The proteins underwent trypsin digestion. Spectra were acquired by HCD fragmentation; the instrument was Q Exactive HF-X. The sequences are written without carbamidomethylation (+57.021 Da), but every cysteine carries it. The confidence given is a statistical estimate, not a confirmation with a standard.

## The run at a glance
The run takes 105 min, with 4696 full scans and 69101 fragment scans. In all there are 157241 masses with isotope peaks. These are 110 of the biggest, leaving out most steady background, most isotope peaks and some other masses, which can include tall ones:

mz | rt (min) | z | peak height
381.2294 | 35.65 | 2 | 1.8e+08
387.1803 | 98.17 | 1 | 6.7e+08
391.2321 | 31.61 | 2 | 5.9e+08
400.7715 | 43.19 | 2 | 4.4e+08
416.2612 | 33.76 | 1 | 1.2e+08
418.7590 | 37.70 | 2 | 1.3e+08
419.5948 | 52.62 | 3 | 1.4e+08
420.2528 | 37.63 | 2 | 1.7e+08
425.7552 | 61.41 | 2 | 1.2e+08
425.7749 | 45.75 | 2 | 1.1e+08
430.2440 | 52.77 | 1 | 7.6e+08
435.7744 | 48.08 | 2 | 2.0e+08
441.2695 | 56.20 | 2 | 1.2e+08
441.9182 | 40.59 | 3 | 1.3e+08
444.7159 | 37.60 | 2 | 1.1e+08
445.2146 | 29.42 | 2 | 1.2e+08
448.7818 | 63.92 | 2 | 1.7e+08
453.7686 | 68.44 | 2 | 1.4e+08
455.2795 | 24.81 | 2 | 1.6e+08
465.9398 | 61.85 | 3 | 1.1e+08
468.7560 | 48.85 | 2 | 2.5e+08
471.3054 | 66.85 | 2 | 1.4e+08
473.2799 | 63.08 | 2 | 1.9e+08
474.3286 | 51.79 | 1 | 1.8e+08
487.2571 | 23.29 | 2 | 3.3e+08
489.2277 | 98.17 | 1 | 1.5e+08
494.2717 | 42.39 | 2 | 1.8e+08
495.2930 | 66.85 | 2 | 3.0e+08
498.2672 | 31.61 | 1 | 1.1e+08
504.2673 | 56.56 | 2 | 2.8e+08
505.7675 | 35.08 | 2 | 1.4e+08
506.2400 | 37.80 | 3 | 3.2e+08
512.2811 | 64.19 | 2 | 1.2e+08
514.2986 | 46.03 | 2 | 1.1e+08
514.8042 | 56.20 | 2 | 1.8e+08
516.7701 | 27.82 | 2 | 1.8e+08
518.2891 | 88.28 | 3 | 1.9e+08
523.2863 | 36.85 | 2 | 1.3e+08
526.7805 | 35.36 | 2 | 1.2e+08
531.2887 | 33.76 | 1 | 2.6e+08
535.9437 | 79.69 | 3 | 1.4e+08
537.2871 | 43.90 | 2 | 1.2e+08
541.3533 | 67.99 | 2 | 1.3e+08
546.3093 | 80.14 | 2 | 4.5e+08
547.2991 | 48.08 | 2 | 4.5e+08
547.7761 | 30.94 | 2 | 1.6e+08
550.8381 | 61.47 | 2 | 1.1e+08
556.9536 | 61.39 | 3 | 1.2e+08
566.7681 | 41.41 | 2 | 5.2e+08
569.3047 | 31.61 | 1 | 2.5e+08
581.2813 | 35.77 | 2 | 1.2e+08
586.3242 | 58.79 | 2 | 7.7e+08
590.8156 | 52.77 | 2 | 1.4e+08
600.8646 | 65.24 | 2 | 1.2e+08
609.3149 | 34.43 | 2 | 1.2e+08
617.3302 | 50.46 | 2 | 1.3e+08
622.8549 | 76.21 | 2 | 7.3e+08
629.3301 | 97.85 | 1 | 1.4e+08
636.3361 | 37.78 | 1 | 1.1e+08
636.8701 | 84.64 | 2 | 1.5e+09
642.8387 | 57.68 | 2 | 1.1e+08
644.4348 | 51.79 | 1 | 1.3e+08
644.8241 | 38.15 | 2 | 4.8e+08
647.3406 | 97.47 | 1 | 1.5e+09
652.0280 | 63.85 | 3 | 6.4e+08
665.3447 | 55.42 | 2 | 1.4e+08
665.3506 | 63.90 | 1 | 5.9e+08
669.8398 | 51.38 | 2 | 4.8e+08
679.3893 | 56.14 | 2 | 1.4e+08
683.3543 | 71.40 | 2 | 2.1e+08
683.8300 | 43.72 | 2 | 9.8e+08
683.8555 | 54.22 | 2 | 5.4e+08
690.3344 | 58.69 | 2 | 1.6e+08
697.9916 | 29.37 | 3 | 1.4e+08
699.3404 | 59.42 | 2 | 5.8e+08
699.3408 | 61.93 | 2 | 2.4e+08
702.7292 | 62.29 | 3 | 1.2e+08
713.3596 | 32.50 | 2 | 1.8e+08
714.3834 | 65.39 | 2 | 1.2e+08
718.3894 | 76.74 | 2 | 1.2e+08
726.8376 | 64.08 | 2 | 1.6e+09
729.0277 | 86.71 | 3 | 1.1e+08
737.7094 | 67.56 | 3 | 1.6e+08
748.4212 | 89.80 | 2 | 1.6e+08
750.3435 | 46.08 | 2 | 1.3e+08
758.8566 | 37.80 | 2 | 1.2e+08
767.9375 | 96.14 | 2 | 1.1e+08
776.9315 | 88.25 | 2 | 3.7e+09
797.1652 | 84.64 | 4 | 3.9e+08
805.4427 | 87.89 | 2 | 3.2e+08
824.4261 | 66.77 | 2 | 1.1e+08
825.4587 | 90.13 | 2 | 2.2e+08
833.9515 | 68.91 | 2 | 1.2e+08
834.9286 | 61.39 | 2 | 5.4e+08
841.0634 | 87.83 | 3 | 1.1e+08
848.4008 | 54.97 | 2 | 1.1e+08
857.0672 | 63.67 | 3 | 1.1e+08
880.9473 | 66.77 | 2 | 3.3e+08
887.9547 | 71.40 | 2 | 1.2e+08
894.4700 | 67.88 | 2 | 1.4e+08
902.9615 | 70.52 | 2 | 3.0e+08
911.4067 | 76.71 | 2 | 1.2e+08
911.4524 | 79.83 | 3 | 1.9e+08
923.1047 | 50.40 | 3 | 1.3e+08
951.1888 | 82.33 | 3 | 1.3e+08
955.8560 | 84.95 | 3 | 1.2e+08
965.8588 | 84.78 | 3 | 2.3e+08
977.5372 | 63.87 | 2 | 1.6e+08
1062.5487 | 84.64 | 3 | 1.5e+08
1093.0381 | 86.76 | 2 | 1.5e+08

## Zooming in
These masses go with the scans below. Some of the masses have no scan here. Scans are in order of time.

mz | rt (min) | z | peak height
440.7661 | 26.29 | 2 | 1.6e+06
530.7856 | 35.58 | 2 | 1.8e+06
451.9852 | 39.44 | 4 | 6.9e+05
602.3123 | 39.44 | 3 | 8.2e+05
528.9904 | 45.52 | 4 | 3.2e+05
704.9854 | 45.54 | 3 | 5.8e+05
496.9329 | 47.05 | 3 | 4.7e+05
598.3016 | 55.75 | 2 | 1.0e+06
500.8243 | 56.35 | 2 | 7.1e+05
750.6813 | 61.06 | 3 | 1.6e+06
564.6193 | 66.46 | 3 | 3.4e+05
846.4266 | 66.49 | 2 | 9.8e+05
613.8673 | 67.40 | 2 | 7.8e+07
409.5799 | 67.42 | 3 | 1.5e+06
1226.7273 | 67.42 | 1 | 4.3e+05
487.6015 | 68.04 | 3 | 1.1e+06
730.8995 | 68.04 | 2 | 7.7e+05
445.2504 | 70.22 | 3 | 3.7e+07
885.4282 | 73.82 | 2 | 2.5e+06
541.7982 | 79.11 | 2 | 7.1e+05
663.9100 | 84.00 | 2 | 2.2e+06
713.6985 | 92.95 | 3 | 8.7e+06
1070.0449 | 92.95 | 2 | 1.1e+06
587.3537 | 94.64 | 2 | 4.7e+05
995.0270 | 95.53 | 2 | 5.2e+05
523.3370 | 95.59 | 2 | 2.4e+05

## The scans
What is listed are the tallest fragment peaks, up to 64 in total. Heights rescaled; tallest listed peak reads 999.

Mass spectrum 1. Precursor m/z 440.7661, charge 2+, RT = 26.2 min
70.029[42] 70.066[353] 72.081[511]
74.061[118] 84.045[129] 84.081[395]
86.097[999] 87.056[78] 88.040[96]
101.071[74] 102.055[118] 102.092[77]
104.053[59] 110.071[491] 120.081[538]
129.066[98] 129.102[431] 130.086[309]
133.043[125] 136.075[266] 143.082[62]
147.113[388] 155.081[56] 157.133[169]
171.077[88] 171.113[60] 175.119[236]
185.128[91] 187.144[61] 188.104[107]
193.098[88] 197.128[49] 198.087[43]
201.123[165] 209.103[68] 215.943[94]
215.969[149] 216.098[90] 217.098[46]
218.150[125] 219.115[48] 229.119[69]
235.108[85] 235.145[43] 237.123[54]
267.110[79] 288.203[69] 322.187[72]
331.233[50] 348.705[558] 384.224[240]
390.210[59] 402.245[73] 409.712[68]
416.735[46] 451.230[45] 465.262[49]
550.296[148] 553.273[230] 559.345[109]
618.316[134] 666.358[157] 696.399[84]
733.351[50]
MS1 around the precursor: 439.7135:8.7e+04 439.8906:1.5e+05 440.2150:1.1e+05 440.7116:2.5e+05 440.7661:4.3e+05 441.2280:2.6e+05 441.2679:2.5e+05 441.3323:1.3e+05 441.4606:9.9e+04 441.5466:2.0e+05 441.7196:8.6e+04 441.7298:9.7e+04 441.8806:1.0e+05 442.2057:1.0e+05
Matched peaks: {"imm(V)": 72.08, "imm(E-H2O)": 84.05, "imm(K-NH3)": 84.08, "imm(L/I)": 86.10, "imm(E)": 102.06, "imm(H)": 110.07, "y1-H2O": 129.10, "y1-NH3": 130.09, "y1": 147.11, "a2": 157.13, "b2": 185.13, "y2-NH3": 201.12, "internal AH": 209.10, "y2": 218.15, "internal EV": 229.12, "internal HE": 267.11, "b3": 322.19, "y3": 331.23, "y6(2+)": 348.71, "y7(2+)": 384.22, "b4": 451.23, "b5": 550.30, "y5": 559.35, "y6": 696.40}
Ranked matches: {"IAHEVLAK": "95%"}

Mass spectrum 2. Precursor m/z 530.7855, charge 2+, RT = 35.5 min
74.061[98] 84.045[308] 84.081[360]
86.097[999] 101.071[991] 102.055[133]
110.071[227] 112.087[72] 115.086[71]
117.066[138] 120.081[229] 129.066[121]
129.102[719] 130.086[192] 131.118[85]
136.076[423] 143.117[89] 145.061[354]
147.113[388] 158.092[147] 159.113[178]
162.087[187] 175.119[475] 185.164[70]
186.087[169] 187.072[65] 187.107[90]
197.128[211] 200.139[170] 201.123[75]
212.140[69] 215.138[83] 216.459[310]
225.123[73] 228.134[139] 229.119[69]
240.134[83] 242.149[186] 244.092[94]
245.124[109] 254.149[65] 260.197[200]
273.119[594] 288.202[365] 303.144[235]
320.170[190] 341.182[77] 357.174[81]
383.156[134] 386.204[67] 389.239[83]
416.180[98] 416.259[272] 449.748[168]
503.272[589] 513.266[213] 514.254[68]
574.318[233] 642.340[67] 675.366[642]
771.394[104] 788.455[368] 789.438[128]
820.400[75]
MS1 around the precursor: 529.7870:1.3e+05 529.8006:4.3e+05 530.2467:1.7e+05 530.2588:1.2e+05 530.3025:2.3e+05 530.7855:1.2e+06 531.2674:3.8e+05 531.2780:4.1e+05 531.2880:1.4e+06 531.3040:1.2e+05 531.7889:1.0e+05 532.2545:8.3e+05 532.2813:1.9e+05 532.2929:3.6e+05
Matched peaks: {"imm(T)": 74.06, "imm(E-H2O)": 84.05, "imm(K-NH3)": 84.08, "imm(L/I)": 86.10, "imm(Q)": 101.07, "imm(E)": 102.06, "a2": 117.07, "y1-H2O": 129.10, "y1-NH3": 130.09, "b2": 145.06, "y1": 147.11, "a3": 245.12, "y2": 260.20, "b3": 273.12, "internal NEL": 357.17, "b4": 386.20, "y3": 389.24, "internal TANE": 416.18, "y8-H2O(2+)": 449.75, "y5": 574.32, "y6": 675.37, "y7": 788.46}
Ranked matches: {"SGQITANELK": "99%"}

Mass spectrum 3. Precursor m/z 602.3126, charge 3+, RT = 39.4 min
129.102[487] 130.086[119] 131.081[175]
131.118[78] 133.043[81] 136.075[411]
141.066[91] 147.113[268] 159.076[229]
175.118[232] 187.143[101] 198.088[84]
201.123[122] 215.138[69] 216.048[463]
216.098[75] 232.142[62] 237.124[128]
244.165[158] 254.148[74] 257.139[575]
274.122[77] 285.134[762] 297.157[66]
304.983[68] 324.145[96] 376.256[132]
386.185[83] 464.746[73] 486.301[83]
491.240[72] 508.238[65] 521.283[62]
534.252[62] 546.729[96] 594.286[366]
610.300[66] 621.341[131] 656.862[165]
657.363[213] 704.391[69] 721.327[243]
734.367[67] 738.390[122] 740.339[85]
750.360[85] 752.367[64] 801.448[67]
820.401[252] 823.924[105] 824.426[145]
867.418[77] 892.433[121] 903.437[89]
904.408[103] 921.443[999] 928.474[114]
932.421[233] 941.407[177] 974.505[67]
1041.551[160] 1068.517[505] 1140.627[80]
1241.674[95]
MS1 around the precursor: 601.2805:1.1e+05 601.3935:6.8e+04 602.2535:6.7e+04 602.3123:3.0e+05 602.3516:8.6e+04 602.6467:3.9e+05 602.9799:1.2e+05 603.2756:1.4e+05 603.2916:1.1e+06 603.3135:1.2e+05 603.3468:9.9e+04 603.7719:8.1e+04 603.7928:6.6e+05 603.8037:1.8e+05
Matched peaks: {"y1-H2O": 129.10, "y1-NH3": 130.09, "a2": 131.08, "imm(Y)": 136.08, "b2-H2O": 141.07, "y1": 147.11, "b2": 159.08, "b3-H2O": 198.09, "b3": 216.10, "y3": 376.26, "y8(2+)": 464.75, "y9(2+)": 521.28, "y11(2+)": 621.34, "y12(2+)": 656.86, "y12(2+) M+1": 657.36, "y6": 704.39, "y13(2+)": 738.39, "y15(2+)": 823.92, "y7-NH3": 824.43, "y8": 928.47, "y9": 1041.55, "y10": 1140.63, "y11": 1241.67}
Ranked matches: {"ASGNYATVISHNVDTKK": "99%"}

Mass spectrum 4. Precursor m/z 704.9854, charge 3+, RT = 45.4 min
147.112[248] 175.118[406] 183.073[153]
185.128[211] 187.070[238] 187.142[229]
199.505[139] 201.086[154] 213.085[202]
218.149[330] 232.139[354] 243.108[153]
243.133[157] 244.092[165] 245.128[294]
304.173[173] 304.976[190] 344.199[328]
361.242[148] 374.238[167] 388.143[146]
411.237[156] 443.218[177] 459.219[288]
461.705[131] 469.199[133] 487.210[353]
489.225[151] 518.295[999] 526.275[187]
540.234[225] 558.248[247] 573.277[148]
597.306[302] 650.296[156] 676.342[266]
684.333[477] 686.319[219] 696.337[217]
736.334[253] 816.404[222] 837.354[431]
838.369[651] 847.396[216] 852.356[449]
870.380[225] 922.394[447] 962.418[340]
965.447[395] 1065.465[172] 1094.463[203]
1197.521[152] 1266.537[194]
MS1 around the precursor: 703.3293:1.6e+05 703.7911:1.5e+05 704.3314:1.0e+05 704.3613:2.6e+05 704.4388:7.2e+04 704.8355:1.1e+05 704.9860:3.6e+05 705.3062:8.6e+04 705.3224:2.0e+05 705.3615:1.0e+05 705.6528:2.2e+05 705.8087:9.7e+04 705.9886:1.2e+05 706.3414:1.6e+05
Matched peaks: {"y1": 175.12, "b2": 304.17, "y3": 411.24, "b8(2+)": 461.71, "y4": 526.28, "y5": 597.31, "y6": 684.33, "b6": 736.33, "y7": 847.40, "b8": 922.39, "y8": 962.42, "b11": 1266.54}
Ranked matches: {"RFPGYDGETQDYSADVHR": "99%"}

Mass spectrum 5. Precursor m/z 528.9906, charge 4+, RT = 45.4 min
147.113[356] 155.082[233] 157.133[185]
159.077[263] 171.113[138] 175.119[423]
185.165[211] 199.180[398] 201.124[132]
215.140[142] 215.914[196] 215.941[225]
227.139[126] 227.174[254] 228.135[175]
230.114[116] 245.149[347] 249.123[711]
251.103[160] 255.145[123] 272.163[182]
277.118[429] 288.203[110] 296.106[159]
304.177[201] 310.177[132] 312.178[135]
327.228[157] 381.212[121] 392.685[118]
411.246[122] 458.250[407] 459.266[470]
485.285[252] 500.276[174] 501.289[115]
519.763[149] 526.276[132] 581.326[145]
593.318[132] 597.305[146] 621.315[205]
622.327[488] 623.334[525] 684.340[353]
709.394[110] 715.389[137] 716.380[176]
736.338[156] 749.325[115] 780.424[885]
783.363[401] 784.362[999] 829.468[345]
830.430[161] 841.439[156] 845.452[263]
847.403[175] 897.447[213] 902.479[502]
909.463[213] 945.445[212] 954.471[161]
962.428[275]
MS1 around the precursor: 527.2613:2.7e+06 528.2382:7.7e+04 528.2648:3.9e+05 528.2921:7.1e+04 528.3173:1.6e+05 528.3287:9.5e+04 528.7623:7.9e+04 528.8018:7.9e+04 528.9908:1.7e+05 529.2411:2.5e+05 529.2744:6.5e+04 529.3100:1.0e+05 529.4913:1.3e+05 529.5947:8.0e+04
The same neutral mass as scan 4, at another charge and at about the same time. The peaks in common include scan 4's b6, y1, y3, y4, y5, y6, y7 and y8.
Matched peaks: {"y1": 175.12, "b2": 304.18, "y2": 312.18, "y3": 411.25, "b4": 458.25, "y4": 526.28, "a5": 593.32, "y5": 597.31, "b5": 621.32, "y6": 684.34, "b6": 736.34, "y7": 847.40, "y8": 962.43}
Ranked matches: {"RFPGYDGETQDYSADVHR": "99%"}

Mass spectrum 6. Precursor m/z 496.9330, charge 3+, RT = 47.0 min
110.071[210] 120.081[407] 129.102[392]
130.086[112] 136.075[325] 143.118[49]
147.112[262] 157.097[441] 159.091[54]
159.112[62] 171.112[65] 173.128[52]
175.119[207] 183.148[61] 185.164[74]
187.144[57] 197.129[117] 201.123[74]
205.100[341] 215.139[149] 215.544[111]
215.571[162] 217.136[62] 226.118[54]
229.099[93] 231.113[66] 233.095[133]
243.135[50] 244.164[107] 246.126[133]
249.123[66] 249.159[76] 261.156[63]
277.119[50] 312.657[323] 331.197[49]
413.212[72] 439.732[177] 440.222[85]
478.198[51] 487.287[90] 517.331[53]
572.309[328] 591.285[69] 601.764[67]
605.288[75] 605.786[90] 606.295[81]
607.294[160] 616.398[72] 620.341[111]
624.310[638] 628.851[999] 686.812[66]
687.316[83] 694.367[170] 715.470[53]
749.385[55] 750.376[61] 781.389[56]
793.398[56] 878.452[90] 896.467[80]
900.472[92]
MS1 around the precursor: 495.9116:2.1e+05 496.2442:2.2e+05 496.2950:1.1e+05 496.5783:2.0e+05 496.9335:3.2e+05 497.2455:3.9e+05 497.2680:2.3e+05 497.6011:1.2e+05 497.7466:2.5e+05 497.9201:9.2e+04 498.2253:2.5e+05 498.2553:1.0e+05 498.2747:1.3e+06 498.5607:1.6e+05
Matched peaks: {"y1": 175.12, "a2": 205.10, "b2": 233.10, "y10(2+)": 572.31, "y11-NH3(2+)": 620.34, "y11(2+)": 628.85, "y12(2+)": 694.37, "y8": 900.47}
Ranked matches: {"TMISRPEEAIVSR": "70%", "something unlisted": "30%"}

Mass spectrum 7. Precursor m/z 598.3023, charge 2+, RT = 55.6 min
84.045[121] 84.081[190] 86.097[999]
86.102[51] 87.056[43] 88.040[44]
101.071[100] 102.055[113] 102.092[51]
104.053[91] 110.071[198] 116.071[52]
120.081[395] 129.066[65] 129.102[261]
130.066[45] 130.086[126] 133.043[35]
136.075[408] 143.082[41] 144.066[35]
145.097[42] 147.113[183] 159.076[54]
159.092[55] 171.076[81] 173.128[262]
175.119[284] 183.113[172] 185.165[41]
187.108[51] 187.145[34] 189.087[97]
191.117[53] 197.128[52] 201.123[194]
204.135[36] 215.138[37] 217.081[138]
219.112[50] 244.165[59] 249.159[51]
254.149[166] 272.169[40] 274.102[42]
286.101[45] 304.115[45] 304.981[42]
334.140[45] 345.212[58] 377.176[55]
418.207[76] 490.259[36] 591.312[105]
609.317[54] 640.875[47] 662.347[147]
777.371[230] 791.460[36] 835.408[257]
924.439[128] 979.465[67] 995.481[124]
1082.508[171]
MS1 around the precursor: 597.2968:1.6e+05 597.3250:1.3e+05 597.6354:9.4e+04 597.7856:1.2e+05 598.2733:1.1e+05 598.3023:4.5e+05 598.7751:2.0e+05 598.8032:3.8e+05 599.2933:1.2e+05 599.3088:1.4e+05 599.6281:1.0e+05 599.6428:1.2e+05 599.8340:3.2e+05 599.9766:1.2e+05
Matched peaks: {"imm(L/I)": 86.10, "imm(D)": 88.04, "imm(F)": 120.08, "internal SA": 159.08, "a2": 173.13, "y1": 175.12, "b2-H2O": 183.11, "internal TL-CO": 187.15, "internal AF-CO": 191.12, "internal TL-H2O": 197.13, "b2": 201.12, "internal TL": 215.14, "internal AF": 219.11, "a3": 244.17, "b3-H2O": 254.15, "internal AFD": 334.14, "y3": 377.18, "y4": 490.26, "y5": 591.31, "y6": 662.35, "y7": 777.37, "y8": 924.44, "y9": 995.48, "y10": 1082.51}
Ranked matches: {"ISAFDATLSDR": "99%"}
Likely also present: TDGSPEFTWR (2+), giving b2 217.08, b3 274.10, y4 609.32, y6 835.41, y8 979.47

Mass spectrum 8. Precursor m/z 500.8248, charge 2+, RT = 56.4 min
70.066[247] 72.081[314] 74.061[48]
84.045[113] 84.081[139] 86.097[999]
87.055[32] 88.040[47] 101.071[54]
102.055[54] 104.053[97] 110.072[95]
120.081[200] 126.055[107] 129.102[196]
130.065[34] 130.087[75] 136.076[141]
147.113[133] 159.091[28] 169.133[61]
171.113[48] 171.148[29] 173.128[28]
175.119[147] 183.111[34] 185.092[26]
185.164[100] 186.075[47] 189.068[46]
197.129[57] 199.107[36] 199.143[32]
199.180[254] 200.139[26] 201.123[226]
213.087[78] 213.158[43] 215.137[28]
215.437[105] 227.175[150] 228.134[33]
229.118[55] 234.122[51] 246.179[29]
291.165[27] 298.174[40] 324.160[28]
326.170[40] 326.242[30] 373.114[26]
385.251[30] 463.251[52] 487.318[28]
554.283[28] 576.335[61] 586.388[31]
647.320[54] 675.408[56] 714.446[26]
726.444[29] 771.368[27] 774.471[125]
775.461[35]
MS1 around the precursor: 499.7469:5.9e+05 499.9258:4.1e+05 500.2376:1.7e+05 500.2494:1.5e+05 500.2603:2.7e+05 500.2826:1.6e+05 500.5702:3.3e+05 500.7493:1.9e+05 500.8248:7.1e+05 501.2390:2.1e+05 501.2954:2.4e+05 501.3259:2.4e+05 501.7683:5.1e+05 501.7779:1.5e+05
Matched peaks: {"imm(V)": 72.08, "imm(T)": 74.06, "imm(K-NH3)": 84.08, "imm(L/I)": 86.10, "y1-H2O": 129.10, "y1-NH3": 130.09, "y1": 147.11, "a2": 199.18, "b2": 227.18, "y3": 291.17, "b3": 326.24, "y5": 463.25, "y6": 576.34, "y7": 675.41, "y8": 774.47}
Ranked matches: {"IIVVITASGK": "99%"}

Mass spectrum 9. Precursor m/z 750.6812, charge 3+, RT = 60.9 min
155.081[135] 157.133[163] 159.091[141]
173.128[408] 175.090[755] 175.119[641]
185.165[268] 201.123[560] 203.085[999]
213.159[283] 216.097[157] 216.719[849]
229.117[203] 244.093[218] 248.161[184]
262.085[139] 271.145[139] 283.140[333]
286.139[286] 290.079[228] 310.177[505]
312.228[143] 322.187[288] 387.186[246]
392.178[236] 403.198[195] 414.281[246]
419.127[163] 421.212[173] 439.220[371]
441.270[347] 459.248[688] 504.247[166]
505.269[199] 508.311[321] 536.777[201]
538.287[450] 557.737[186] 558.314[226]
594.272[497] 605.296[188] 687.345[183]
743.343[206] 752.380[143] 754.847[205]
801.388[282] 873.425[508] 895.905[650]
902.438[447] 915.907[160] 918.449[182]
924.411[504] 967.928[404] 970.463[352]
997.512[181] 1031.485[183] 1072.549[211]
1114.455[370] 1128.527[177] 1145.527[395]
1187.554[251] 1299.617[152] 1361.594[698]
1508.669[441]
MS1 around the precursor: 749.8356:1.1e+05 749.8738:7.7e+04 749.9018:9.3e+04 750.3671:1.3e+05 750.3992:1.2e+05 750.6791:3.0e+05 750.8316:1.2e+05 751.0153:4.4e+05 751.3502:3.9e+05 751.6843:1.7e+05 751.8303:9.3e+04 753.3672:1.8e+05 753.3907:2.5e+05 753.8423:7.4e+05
Matched peaks: {"internal GP": 155.08, "internal LS-CO": 173.13, "a2": 175.09, "y1": 175.12, "internal LS": 201.12, "b2": 203.09, "internal TN": 216.10, "internal EV": 229.12, "internal EN": 244.09, "y4-NH3(2+)": 271.15, "internal PGQ": 283.14, "y2": 322.19, "b4": 403.20, "y3": 459.25, "y4": 558.31, "y5": 687.35, "y12(2+)": 754.85, "y6": 801.39, "y15(2+)": 895.91, "y7": 902.44, "y16-NH3(2+)": 915.91, "y16(2+)": 924.41, "y17(2+)": 967.93, "y8": 1031.49, "y9-NH3": 1128.53, "y9": 1145.53, "y11": 1361.59, "y12": 1508.67}
Ranked matches: {"AMLSGPGQFSENETNEVHFR": "99%"}

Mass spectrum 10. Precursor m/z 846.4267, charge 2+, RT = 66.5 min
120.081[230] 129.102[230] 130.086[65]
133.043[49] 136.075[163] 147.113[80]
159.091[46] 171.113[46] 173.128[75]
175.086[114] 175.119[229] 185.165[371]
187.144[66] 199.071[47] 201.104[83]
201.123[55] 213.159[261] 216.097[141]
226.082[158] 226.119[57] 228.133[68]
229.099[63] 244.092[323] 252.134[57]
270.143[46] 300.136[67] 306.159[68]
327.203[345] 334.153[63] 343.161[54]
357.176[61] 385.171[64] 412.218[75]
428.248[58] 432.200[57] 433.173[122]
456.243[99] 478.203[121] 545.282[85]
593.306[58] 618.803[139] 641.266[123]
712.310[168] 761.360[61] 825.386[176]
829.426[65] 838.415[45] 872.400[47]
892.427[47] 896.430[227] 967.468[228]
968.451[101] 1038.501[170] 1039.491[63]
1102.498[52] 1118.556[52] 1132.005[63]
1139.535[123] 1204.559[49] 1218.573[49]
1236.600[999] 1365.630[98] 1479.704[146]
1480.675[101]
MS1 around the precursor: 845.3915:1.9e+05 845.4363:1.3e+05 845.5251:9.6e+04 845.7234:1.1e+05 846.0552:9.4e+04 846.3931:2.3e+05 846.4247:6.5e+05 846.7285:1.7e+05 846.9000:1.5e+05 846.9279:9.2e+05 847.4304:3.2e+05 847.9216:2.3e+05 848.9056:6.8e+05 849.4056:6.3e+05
Matched peaks: {"imm(Y)": 136.08, "y1": 175.12, "a2": 185.17, "b2": 213.16, "internal NE-CO": 216.10, "internal NE-H2O": 226.08, "internal IN": 228.13, "internal NE": 244.09, "internal PTA-H2O": 252.13, "internal PTA": 270.14, "b3": 327.20, "internal INE": 357.18, "internal PTAAA": 412.22, "a4": 428.25, "b4": 456.24, "y4": 478.20, "y12(2+)": 618.80, "y5": 641.27, "y6": 712.31, "y7": 825.39, "y8": 896.43, "y9": 967.47, "y10": 1038.50, "y11": 1139.54, "y12-H2O": 1218.57, "y12": 1236.60, "y13": 1365.63, "y14": 1479.70}
Ranked matches: {"VINEPTAAALAYGMDR": "99%"}

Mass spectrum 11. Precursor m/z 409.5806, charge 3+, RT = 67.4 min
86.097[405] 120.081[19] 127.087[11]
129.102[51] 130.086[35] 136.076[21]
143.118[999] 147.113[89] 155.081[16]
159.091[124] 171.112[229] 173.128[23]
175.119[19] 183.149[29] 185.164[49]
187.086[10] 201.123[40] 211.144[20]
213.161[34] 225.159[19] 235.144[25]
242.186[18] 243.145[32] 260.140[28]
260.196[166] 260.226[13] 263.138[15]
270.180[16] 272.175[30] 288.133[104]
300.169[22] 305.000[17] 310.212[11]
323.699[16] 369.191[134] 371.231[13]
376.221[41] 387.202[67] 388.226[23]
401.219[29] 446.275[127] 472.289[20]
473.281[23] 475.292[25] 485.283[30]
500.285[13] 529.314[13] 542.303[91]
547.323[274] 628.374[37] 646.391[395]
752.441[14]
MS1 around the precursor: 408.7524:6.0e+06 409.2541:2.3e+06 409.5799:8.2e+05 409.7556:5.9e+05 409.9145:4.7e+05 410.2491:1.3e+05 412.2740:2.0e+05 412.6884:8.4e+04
Matched peaks: {"imm(L/I)": 86.10, "imm(Y)": 136.08, "y1": 175.12, "a2": 185.16, "b2": 213.16, "y4(2+)": 243.15, "b3": 376.22, "y3": 388.23, "b4": 475.29, "y4": 485.28, "y5": 542.30, "y7": 752.44}
Ranked matches: {"LVYVPIGPVNR": "99%"}

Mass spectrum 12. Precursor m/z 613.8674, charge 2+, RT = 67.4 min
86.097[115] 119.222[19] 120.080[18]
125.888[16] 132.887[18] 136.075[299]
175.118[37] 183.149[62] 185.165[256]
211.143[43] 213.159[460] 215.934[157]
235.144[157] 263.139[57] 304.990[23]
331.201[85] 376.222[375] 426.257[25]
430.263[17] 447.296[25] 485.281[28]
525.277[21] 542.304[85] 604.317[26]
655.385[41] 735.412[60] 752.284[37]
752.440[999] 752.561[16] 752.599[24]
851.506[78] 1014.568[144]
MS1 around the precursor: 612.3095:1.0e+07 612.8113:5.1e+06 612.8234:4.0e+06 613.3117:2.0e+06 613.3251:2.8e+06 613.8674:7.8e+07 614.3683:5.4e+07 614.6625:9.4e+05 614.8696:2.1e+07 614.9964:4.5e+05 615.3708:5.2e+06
The same neutral mass as scan 11, in a different charge state and at about the same time. The peaks in common include that scan's b2, b3, y1, y4, y5 and y7.
Matched peaks: {"imm(L/I)": 86.10, "imm(Y)": 136.08, "y1": 175.12, "internal PI-CO": 183.15, "a2": 185.17, "internal PI": 211.14, "b2": 213.16, "y5-NH3(2+)": 263.14, "b3": 376.22, "y8(2+)": 426.26, "y4": 485.28, "y5-NH3": 525.28, "y5": 542.30, "y6": 655.39, "y7-NH3": 735.41, "y7": 752.44, "y8": 851.51, "y9": 1014.57}
Ranked matches: {"LVYVPIGPVNR": "99%"}

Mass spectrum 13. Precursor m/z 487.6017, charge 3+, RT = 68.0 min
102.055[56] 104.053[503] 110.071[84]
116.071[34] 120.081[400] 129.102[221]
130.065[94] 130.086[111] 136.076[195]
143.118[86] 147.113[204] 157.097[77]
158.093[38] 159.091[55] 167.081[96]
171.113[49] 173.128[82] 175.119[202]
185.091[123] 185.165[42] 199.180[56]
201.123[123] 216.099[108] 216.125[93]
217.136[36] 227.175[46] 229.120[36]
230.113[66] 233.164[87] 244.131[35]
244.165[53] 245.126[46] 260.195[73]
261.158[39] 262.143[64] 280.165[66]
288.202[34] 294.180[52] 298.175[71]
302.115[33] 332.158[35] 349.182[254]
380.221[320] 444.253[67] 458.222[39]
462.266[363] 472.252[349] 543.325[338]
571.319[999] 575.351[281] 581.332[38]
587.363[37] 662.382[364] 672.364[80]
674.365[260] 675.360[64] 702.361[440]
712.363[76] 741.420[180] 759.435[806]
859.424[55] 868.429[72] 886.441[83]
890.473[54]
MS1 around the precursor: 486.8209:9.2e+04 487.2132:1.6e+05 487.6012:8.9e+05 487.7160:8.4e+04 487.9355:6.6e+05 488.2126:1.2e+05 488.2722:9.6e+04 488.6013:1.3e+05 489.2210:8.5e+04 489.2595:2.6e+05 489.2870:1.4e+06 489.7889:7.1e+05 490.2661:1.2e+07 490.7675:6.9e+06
Matched peaks: {"imm(M)": 104.05, "internal PS-CO": 157.10, "y1-NH3": 158.09, "internal PS-H2O": 167.08, "internal SL-CO": 173.13, "y1": 175.12, "internal PS": 185.09, "internal LL-CO": 199.18, "internal SL": 201.12, "internal LL": 227.18, "y2-NH3": 245.13, "internal PSL-H2O": 280.17, "internal PSL": 298.18, "y3-NH3": 332.16, "y3": 349.18, "y7(2+)": 380.22, "y4-H2O": 444.25, "y4": 462.27, "b4": 472.25, "a5": 543.33, "b5": 571.32, "y5": 575.35, "y6": 662.38, "a6": 674.37, "b6": 702.36, "y7-H2O": 741.42, "y7": 759.44, "b8-H2O": 868.43, "b8": 886.44, "y8": 890.47}
Ranked matches: {"RDSLVMPSLLSSR": "99%"}

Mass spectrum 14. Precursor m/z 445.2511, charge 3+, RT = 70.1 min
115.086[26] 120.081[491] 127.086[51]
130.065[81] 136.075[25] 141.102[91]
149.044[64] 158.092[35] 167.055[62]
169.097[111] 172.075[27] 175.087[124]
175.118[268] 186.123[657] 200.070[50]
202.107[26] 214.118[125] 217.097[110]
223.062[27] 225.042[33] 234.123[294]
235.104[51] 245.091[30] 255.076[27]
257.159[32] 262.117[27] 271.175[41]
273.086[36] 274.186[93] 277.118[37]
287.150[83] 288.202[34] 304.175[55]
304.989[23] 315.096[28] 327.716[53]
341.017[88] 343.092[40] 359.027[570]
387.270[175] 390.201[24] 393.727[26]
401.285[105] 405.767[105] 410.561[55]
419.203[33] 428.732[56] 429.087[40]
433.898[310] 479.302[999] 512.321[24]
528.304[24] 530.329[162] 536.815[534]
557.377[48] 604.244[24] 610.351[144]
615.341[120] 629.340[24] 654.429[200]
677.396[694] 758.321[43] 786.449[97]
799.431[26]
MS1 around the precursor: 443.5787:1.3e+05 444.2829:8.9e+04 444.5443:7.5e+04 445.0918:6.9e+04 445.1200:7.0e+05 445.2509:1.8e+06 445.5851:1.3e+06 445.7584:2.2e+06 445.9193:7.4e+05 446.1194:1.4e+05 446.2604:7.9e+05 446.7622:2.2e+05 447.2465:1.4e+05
Matched peaks: no assignments
Ranked matches: unknown

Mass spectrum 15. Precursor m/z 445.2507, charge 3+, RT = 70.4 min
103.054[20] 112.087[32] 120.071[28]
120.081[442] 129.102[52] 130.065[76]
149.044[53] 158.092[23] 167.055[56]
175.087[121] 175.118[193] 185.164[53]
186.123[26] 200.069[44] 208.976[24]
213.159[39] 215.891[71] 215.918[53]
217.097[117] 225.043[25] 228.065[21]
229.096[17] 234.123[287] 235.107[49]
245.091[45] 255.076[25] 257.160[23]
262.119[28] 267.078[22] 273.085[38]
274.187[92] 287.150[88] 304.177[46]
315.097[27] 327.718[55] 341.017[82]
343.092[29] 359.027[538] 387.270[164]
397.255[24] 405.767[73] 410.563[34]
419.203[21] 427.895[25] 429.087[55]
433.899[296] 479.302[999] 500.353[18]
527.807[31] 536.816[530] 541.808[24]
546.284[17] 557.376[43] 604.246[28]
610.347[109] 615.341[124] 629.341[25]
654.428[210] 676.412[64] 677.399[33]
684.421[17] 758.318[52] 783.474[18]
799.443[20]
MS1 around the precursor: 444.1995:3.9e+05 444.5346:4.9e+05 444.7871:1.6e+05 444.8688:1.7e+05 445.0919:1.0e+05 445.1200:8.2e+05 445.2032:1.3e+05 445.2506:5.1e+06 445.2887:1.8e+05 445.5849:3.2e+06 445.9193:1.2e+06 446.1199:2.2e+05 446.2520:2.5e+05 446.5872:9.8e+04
Matched peaks: no assignments
Ranked matches: no peptide assigned

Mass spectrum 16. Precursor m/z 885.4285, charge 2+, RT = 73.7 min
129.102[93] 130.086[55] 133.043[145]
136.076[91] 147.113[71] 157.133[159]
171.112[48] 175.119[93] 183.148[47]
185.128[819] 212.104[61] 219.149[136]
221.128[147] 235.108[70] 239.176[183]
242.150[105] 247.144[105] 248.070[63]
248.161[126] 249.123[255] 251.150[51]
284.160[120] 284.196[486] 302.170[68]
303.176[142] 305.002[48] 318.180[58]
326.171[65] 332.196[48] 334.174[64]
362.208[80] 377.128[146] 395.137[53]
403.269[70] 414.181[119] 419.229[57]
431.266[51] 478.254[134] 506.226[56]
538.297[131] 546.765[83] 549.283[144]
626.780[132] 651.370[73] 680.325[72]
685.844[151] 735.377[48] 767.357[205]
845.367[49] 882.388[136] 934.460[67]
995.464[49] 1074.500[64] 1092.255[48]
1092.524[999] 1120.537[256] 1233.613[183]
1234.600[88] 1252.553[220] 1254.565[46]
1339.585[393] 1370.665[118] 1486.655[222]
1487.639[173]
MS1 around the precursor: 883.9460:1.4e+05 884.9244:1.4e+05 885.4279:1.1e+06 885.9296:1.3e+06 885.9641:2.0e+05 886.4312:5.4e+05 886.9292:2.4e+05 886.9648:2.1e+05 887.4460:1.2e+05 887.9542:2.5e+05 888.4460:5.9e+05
Matched peaks: {"y1-H2O": 129.10, "y1-NH3": 130.09, "imm(C(cam))": 133.04, "y1": 147.11, "a2": 157.13, "internal AV": 171.11, "b2": 185.13, "internal VF-CO": 219.15, "internal FS": 235.11, "internal VF": 247.14, "internal SC": 248.07, "y2": 248.16, "b3": 284.20, "internal AVF": 318.18, "internal PLD": 326.17, "internal VFS": 334.17, "internal FSC-H2O": 377.13, "internal FSC": 395.14, "a4": 403.27, "b4": 431.27, "y4": 478.25, "y10(2+)": 546.77, "y5": 549.28, "y11(2+)": 626.78, "y6": 680.33, "y7": 767.36, "y8": 882.39, "y9": 995.46, "y10": 1092.52, "y11": 1252.55, "y12": 1339.59, "y13": 1486.66}
Ranked matches: {"IAVFSCPLDSMATETK": "99%"}

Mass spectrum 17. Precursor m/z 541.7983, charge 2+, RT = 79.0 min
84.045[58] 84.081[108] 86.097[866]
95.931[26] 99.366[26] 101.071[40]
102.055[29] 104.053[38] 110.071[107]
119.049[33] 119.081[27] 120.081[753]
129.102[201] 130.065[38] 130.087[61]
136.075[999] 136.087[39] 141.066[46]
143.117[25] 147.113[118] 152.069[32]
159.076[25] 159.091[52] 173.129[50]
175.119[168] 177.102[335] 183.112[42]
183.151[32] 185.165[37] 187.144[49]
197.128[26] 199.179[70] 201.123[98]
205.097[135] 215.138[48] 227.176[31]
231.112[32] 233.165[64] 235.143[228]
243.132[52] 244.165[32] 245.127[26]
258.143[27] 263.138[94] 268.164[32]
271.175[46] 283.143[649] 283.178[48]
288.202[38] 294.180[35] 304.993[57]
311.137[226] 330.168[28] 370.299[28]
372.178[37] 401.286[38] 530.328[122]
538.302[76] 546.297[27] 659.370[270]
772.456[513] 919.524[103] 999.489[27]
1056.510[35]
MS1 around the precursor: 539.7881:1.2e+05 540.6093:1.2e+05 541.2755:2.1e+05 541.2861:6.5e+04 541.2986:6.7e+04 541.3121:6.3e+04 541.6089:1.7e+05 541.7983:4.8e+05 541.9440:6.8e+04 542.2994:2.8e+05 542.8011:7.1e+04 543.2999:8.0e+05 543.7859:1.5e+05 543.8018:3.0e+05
Matched peaks: {"imm(E-H2O)": 84.05, "imm(L/I)": 86.10, "imm(E)": 102.06, "imm(F)": 120.08, "imm(Y)": 136.08, "y1": 175.12, "internal IL-CO": 199.18, "internal IE-CO": 215.14, "internal IL": 227.18, "internal IE": 243.13, "y2-NH3": 271.18, "a2": 283.14, "y2": 288.20, "b2": 311.14, "internal IEE": 372.18, "y3": 401.29, "y4": 530.33, "y5": 659.37, "y6": 772.46, "y7": 919.52}
Ranked matches: {"YFIEEILR": "99%"}

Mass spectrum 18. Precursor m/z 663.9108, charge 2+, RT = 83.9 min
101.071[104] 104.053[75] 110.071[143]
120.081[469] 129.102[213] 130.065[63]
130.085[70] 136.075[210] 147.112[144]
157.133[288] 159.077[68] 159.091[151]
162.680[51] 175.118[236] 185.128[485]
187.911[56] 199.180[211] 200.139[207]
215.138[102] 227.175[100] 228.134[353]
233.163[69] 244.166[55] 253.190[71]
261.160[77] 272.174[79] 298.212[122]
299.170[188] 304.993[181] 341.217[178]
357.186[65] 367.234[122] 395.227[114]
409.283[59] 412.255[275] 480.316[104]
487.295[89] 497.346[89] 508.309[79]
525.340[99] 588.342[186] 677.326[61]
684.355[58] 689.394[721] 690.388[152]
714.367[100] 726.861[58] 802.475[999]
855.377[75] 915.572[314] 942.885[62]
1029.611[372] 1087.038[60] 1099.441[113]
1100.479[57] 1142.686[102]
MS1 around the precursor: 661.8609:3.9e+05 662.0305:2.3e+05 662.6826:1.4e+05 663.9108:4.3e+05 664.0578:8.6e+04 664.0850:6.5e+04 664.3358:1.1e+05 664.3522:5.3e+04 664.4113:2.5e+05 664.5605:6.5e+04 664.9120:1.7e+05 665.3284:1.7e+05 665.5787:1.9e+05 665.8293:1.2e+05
Matched peaks: {"imm(Q)": 101.07, "a2": 157.13, "y1": 175.12, "b2": 185.13, "internal IL-CO": 199.18, "internal IN-CO": 200.14, "internal LT": 215.14, "internal IL": 227.18, "internal IN": 228.13, "b3": 298.21, "internal AIN": 299.17, "internal INI": 341.22, "y3-NH3": 357.19, "b4-NH3": 395.23, "b4": 412.26, "y4": 487.30, "a5": 497.35, "b5-NH3": 508.31, "b5": 525.34, "y5": 588.34, "y6": 689.39, "y7": 802.48, "y8": 915.57, "y9": 1029.61, "y10": 1142.69}
Ranked matches: {"LAINILTTIQAR": "99%"}

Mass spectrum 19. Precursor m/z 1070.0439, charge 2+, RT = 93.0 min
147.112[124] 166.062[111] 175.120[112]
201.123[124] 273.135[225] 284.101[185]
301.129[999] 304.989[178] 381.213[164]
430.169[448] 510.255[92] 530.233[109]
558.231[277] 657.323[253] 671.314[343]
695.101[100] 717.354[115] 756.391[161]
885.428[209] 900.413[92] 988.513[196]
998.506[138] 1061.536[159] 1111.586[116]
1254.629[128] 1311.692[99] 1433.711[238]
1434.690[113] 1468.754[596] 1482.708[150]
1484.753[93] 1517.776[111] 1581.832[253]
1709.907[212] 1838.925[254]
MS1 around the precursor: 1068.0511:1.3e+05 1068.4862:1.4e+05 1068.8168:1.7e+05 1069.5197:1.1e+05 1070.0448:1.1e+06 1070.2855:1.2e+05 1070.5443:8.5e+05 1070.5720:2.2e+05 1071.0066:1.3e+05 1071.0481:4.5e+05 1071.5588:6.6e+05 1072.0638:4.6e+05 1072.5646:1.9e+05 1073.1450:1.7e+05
Matched peaks: {"y1": 147.11, "a2": 273.14, "b2": 301.13, "y3": 381.21, "b3": 430.17, "y4": 510.26, "a4": 530.23, "b4": 558.23, "y5": 657.32, "b5": 671.31, "y6": 756.39, "y7": 885.43, "b8": 900.41, "y17(2+)": 988.51, "y8": 998.51, "precursor-NH3(2+)": 1061.54, "y9": 1111.59, "b11": 1254.63, "y13": 1468.75, "y14": 1581.83, "y15": 1709.91, "y16": 1838.93}
Ranked matches: {"YHEQLGTAQLIEVFESFK": "99%"}

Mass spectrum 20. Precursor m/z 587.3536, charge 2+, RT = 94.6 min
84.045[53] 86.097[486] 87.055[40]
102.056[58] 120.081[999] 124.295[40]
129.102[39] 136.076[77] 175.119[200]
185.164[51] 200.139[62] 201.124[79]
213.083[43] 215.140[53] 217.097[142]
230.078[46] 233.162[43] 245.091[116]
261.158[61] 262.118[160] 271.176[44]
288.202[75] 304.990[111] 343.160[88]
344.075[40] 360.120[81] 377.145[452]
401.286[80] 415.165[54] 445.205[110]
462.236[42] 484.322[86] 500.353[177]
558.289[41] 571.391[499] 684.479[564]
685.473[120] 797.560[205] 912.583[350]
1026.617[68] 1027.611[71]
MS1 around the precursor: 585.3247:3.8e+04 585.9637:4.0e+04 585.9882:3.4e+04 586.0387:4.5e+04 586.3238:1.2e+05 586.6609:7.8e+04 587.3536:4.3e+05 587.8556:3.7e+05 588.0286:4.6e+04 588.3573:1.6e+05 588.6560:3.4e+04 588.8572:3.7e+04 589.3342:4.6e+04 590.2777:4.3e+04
Matched peaks: {"imm(L/I)": 86.10, "imm(N)": 87.06, "imm(F)": 120.08, "y1": 175.12, "internal ND": 230.08, "b2-NH3": 245.09, "b2": 262.12, "y2-NH3": 271.18, "y2": 288.20, "internal NDL": 343.16, "b3-NH3": 360.12, "b3": 377.15, "y3": 401.29, "y4": 500.35, "y5": 571.39, "y6": 684.48, "y7": 797.56, "y8": 912.58, "y9": 1026.62}
Ranked matches: {"FNDLLAVLLR": "99%"}

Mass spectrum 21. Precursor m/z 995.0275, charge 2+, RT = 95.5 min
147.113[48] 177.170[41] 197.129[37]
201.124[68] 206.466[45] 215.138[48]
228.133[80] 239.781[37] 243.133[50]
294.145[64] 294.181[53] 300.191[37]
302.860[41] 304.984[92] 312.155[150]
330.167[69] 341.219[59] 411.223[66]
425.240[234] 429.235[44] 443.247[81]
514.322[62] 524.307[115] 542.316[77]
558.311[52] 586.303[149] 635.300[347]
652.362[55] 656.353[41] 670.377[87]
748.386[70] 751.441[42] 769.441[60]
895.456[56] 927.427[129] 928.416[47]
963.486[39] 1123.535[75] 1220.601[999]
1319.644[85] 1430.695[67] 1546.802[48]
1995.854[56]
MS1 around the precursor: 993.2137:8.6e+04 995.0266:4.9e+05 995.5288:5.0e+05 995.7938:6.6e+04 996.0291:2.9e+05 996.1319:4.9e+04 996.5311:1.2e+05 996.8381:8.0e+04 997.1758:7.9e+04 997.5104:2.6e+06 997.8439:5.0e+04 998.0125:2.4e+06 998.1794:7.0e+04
Matched peaks: {"y1": 147.11, "internal VP": 197.13, "internal LS": 201.12, "a2": 215.14, "internal VQ": 228.13, "b2": 243.13, "y2": 294.18, "internal SLV": 300.19, "b3-H2O": 312.16, "b3": 330.17, "internal LVQ": 341.22, "b4-H2O": 425.24, "b4": 443.25, "a5": 514.32, "b5-H2O": 524.31, "b5": 542.32, "internal PPMFL": 586.30, "y5": 635.30, "b6-H2O": 652.36, "b6": 670.38, "y6": 748.39, "b7-H2O": 751.44, "b7": 769.44, "y7": 895.46, "y9": 1123.54, "y10": 1220.60, "y11": 1319.64, "y12-NH3": 1430.70, "y13": 1546.80}
Ranked matches: {"ELSLVQVPPMFLPEDFK": "99%"}

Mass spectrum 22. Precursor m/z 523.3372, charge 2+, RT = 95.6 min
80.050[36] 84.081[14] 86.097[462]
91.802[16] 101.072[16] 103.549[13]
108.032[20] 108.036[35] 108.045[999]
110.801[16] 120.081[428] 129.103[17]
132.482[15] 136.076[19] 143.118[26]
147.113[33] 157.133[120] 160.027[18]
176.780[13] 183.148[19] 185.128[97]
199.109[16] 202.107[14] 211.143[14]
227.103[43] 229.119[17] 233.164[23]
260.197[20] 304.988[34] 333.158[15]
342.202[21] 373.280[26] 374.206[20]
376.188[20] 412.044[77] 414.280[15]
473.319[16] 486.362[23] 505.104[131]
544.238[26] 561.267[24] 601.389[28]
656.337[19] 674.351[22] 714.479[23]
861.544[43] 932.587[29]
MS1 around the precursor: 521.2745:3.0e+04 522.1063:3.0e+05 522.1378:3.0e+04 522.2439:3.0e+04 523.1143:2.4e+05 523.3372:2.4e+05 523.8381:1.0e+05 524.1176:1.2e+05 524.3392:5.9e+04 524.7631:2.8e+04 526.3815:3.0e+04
Matched peaks: {"imm(K-NH3)": 84.08, "imm(L/I)": 86.10, "imm(F)": 120.08, "y1-H2O": 129.10, "y1": 147.11, "a2": 157.13, "b2": 185.13, "internal LD": 229.12, "y2": 260.20, "internal LDI": 342.20, "y3": 373.28, "internal FLD": 376.19, "y4": 486.36, "y5": 601.39, "y6": 714.48, "y7": 861.54, "y8": 932.59}
Ranked matches: {"IAFLDILLK": "99%"}

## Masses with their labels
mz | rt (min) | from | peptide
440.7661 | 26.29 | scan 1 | IAHEVLAK
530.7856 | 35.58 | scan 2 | SGQITANELK
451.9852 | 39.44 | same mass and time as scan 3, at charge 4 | ASGNYATVISHNVDTKK
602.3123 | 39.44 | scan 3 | ASGNYATVISHNVDTKK
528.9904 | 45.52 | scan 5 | RFPGYDGETQDYSADVHR
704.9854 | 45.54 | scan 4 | RFPGYDGETQDYSADVHR
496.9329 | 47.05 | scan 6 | TMISRPEEAIVSR (uncertain)
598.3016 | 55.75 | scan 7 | ISAFDATLSDR
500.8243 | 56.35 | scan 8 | IIVVITASGK
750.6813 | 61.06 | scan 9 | AMLSGPGQFSENETNEVHFR
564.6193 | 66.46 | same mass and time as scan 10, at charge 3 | VINEPTAAALAYGMDR
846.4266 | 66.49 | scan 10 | VINEPTAAALAYGMDR
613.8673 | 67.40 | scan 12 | LVYVPIGPVNR
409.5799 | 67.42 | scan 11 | LVYVPIGPVNR
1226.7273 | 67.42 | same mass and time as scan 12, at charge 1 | LVYVPIGPVNR
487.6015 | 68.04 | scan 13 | RDSLVMPSLLSSR
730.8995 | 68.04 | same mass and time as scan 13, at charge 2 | RDSLVMPSLLSSR
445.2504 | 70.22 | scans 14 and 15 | unknown
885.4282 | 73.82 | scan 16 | IAVFSCPLDSMATETK
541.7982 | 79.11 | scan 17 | YFIEEILR
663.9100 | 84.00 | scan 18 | LAINILTTIQAR
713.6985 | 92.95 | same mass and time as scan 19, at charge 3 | YHEQLGTAQLIEVFESFK
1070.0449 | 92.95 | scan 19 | YHEQLGTAQLIEVFESFK
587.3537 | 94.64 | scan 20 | FNDLLAVLLR
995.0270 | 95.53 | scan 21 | ELSLVQVPPMFLPEDFK
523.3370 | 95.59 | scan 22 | IAFLDILLK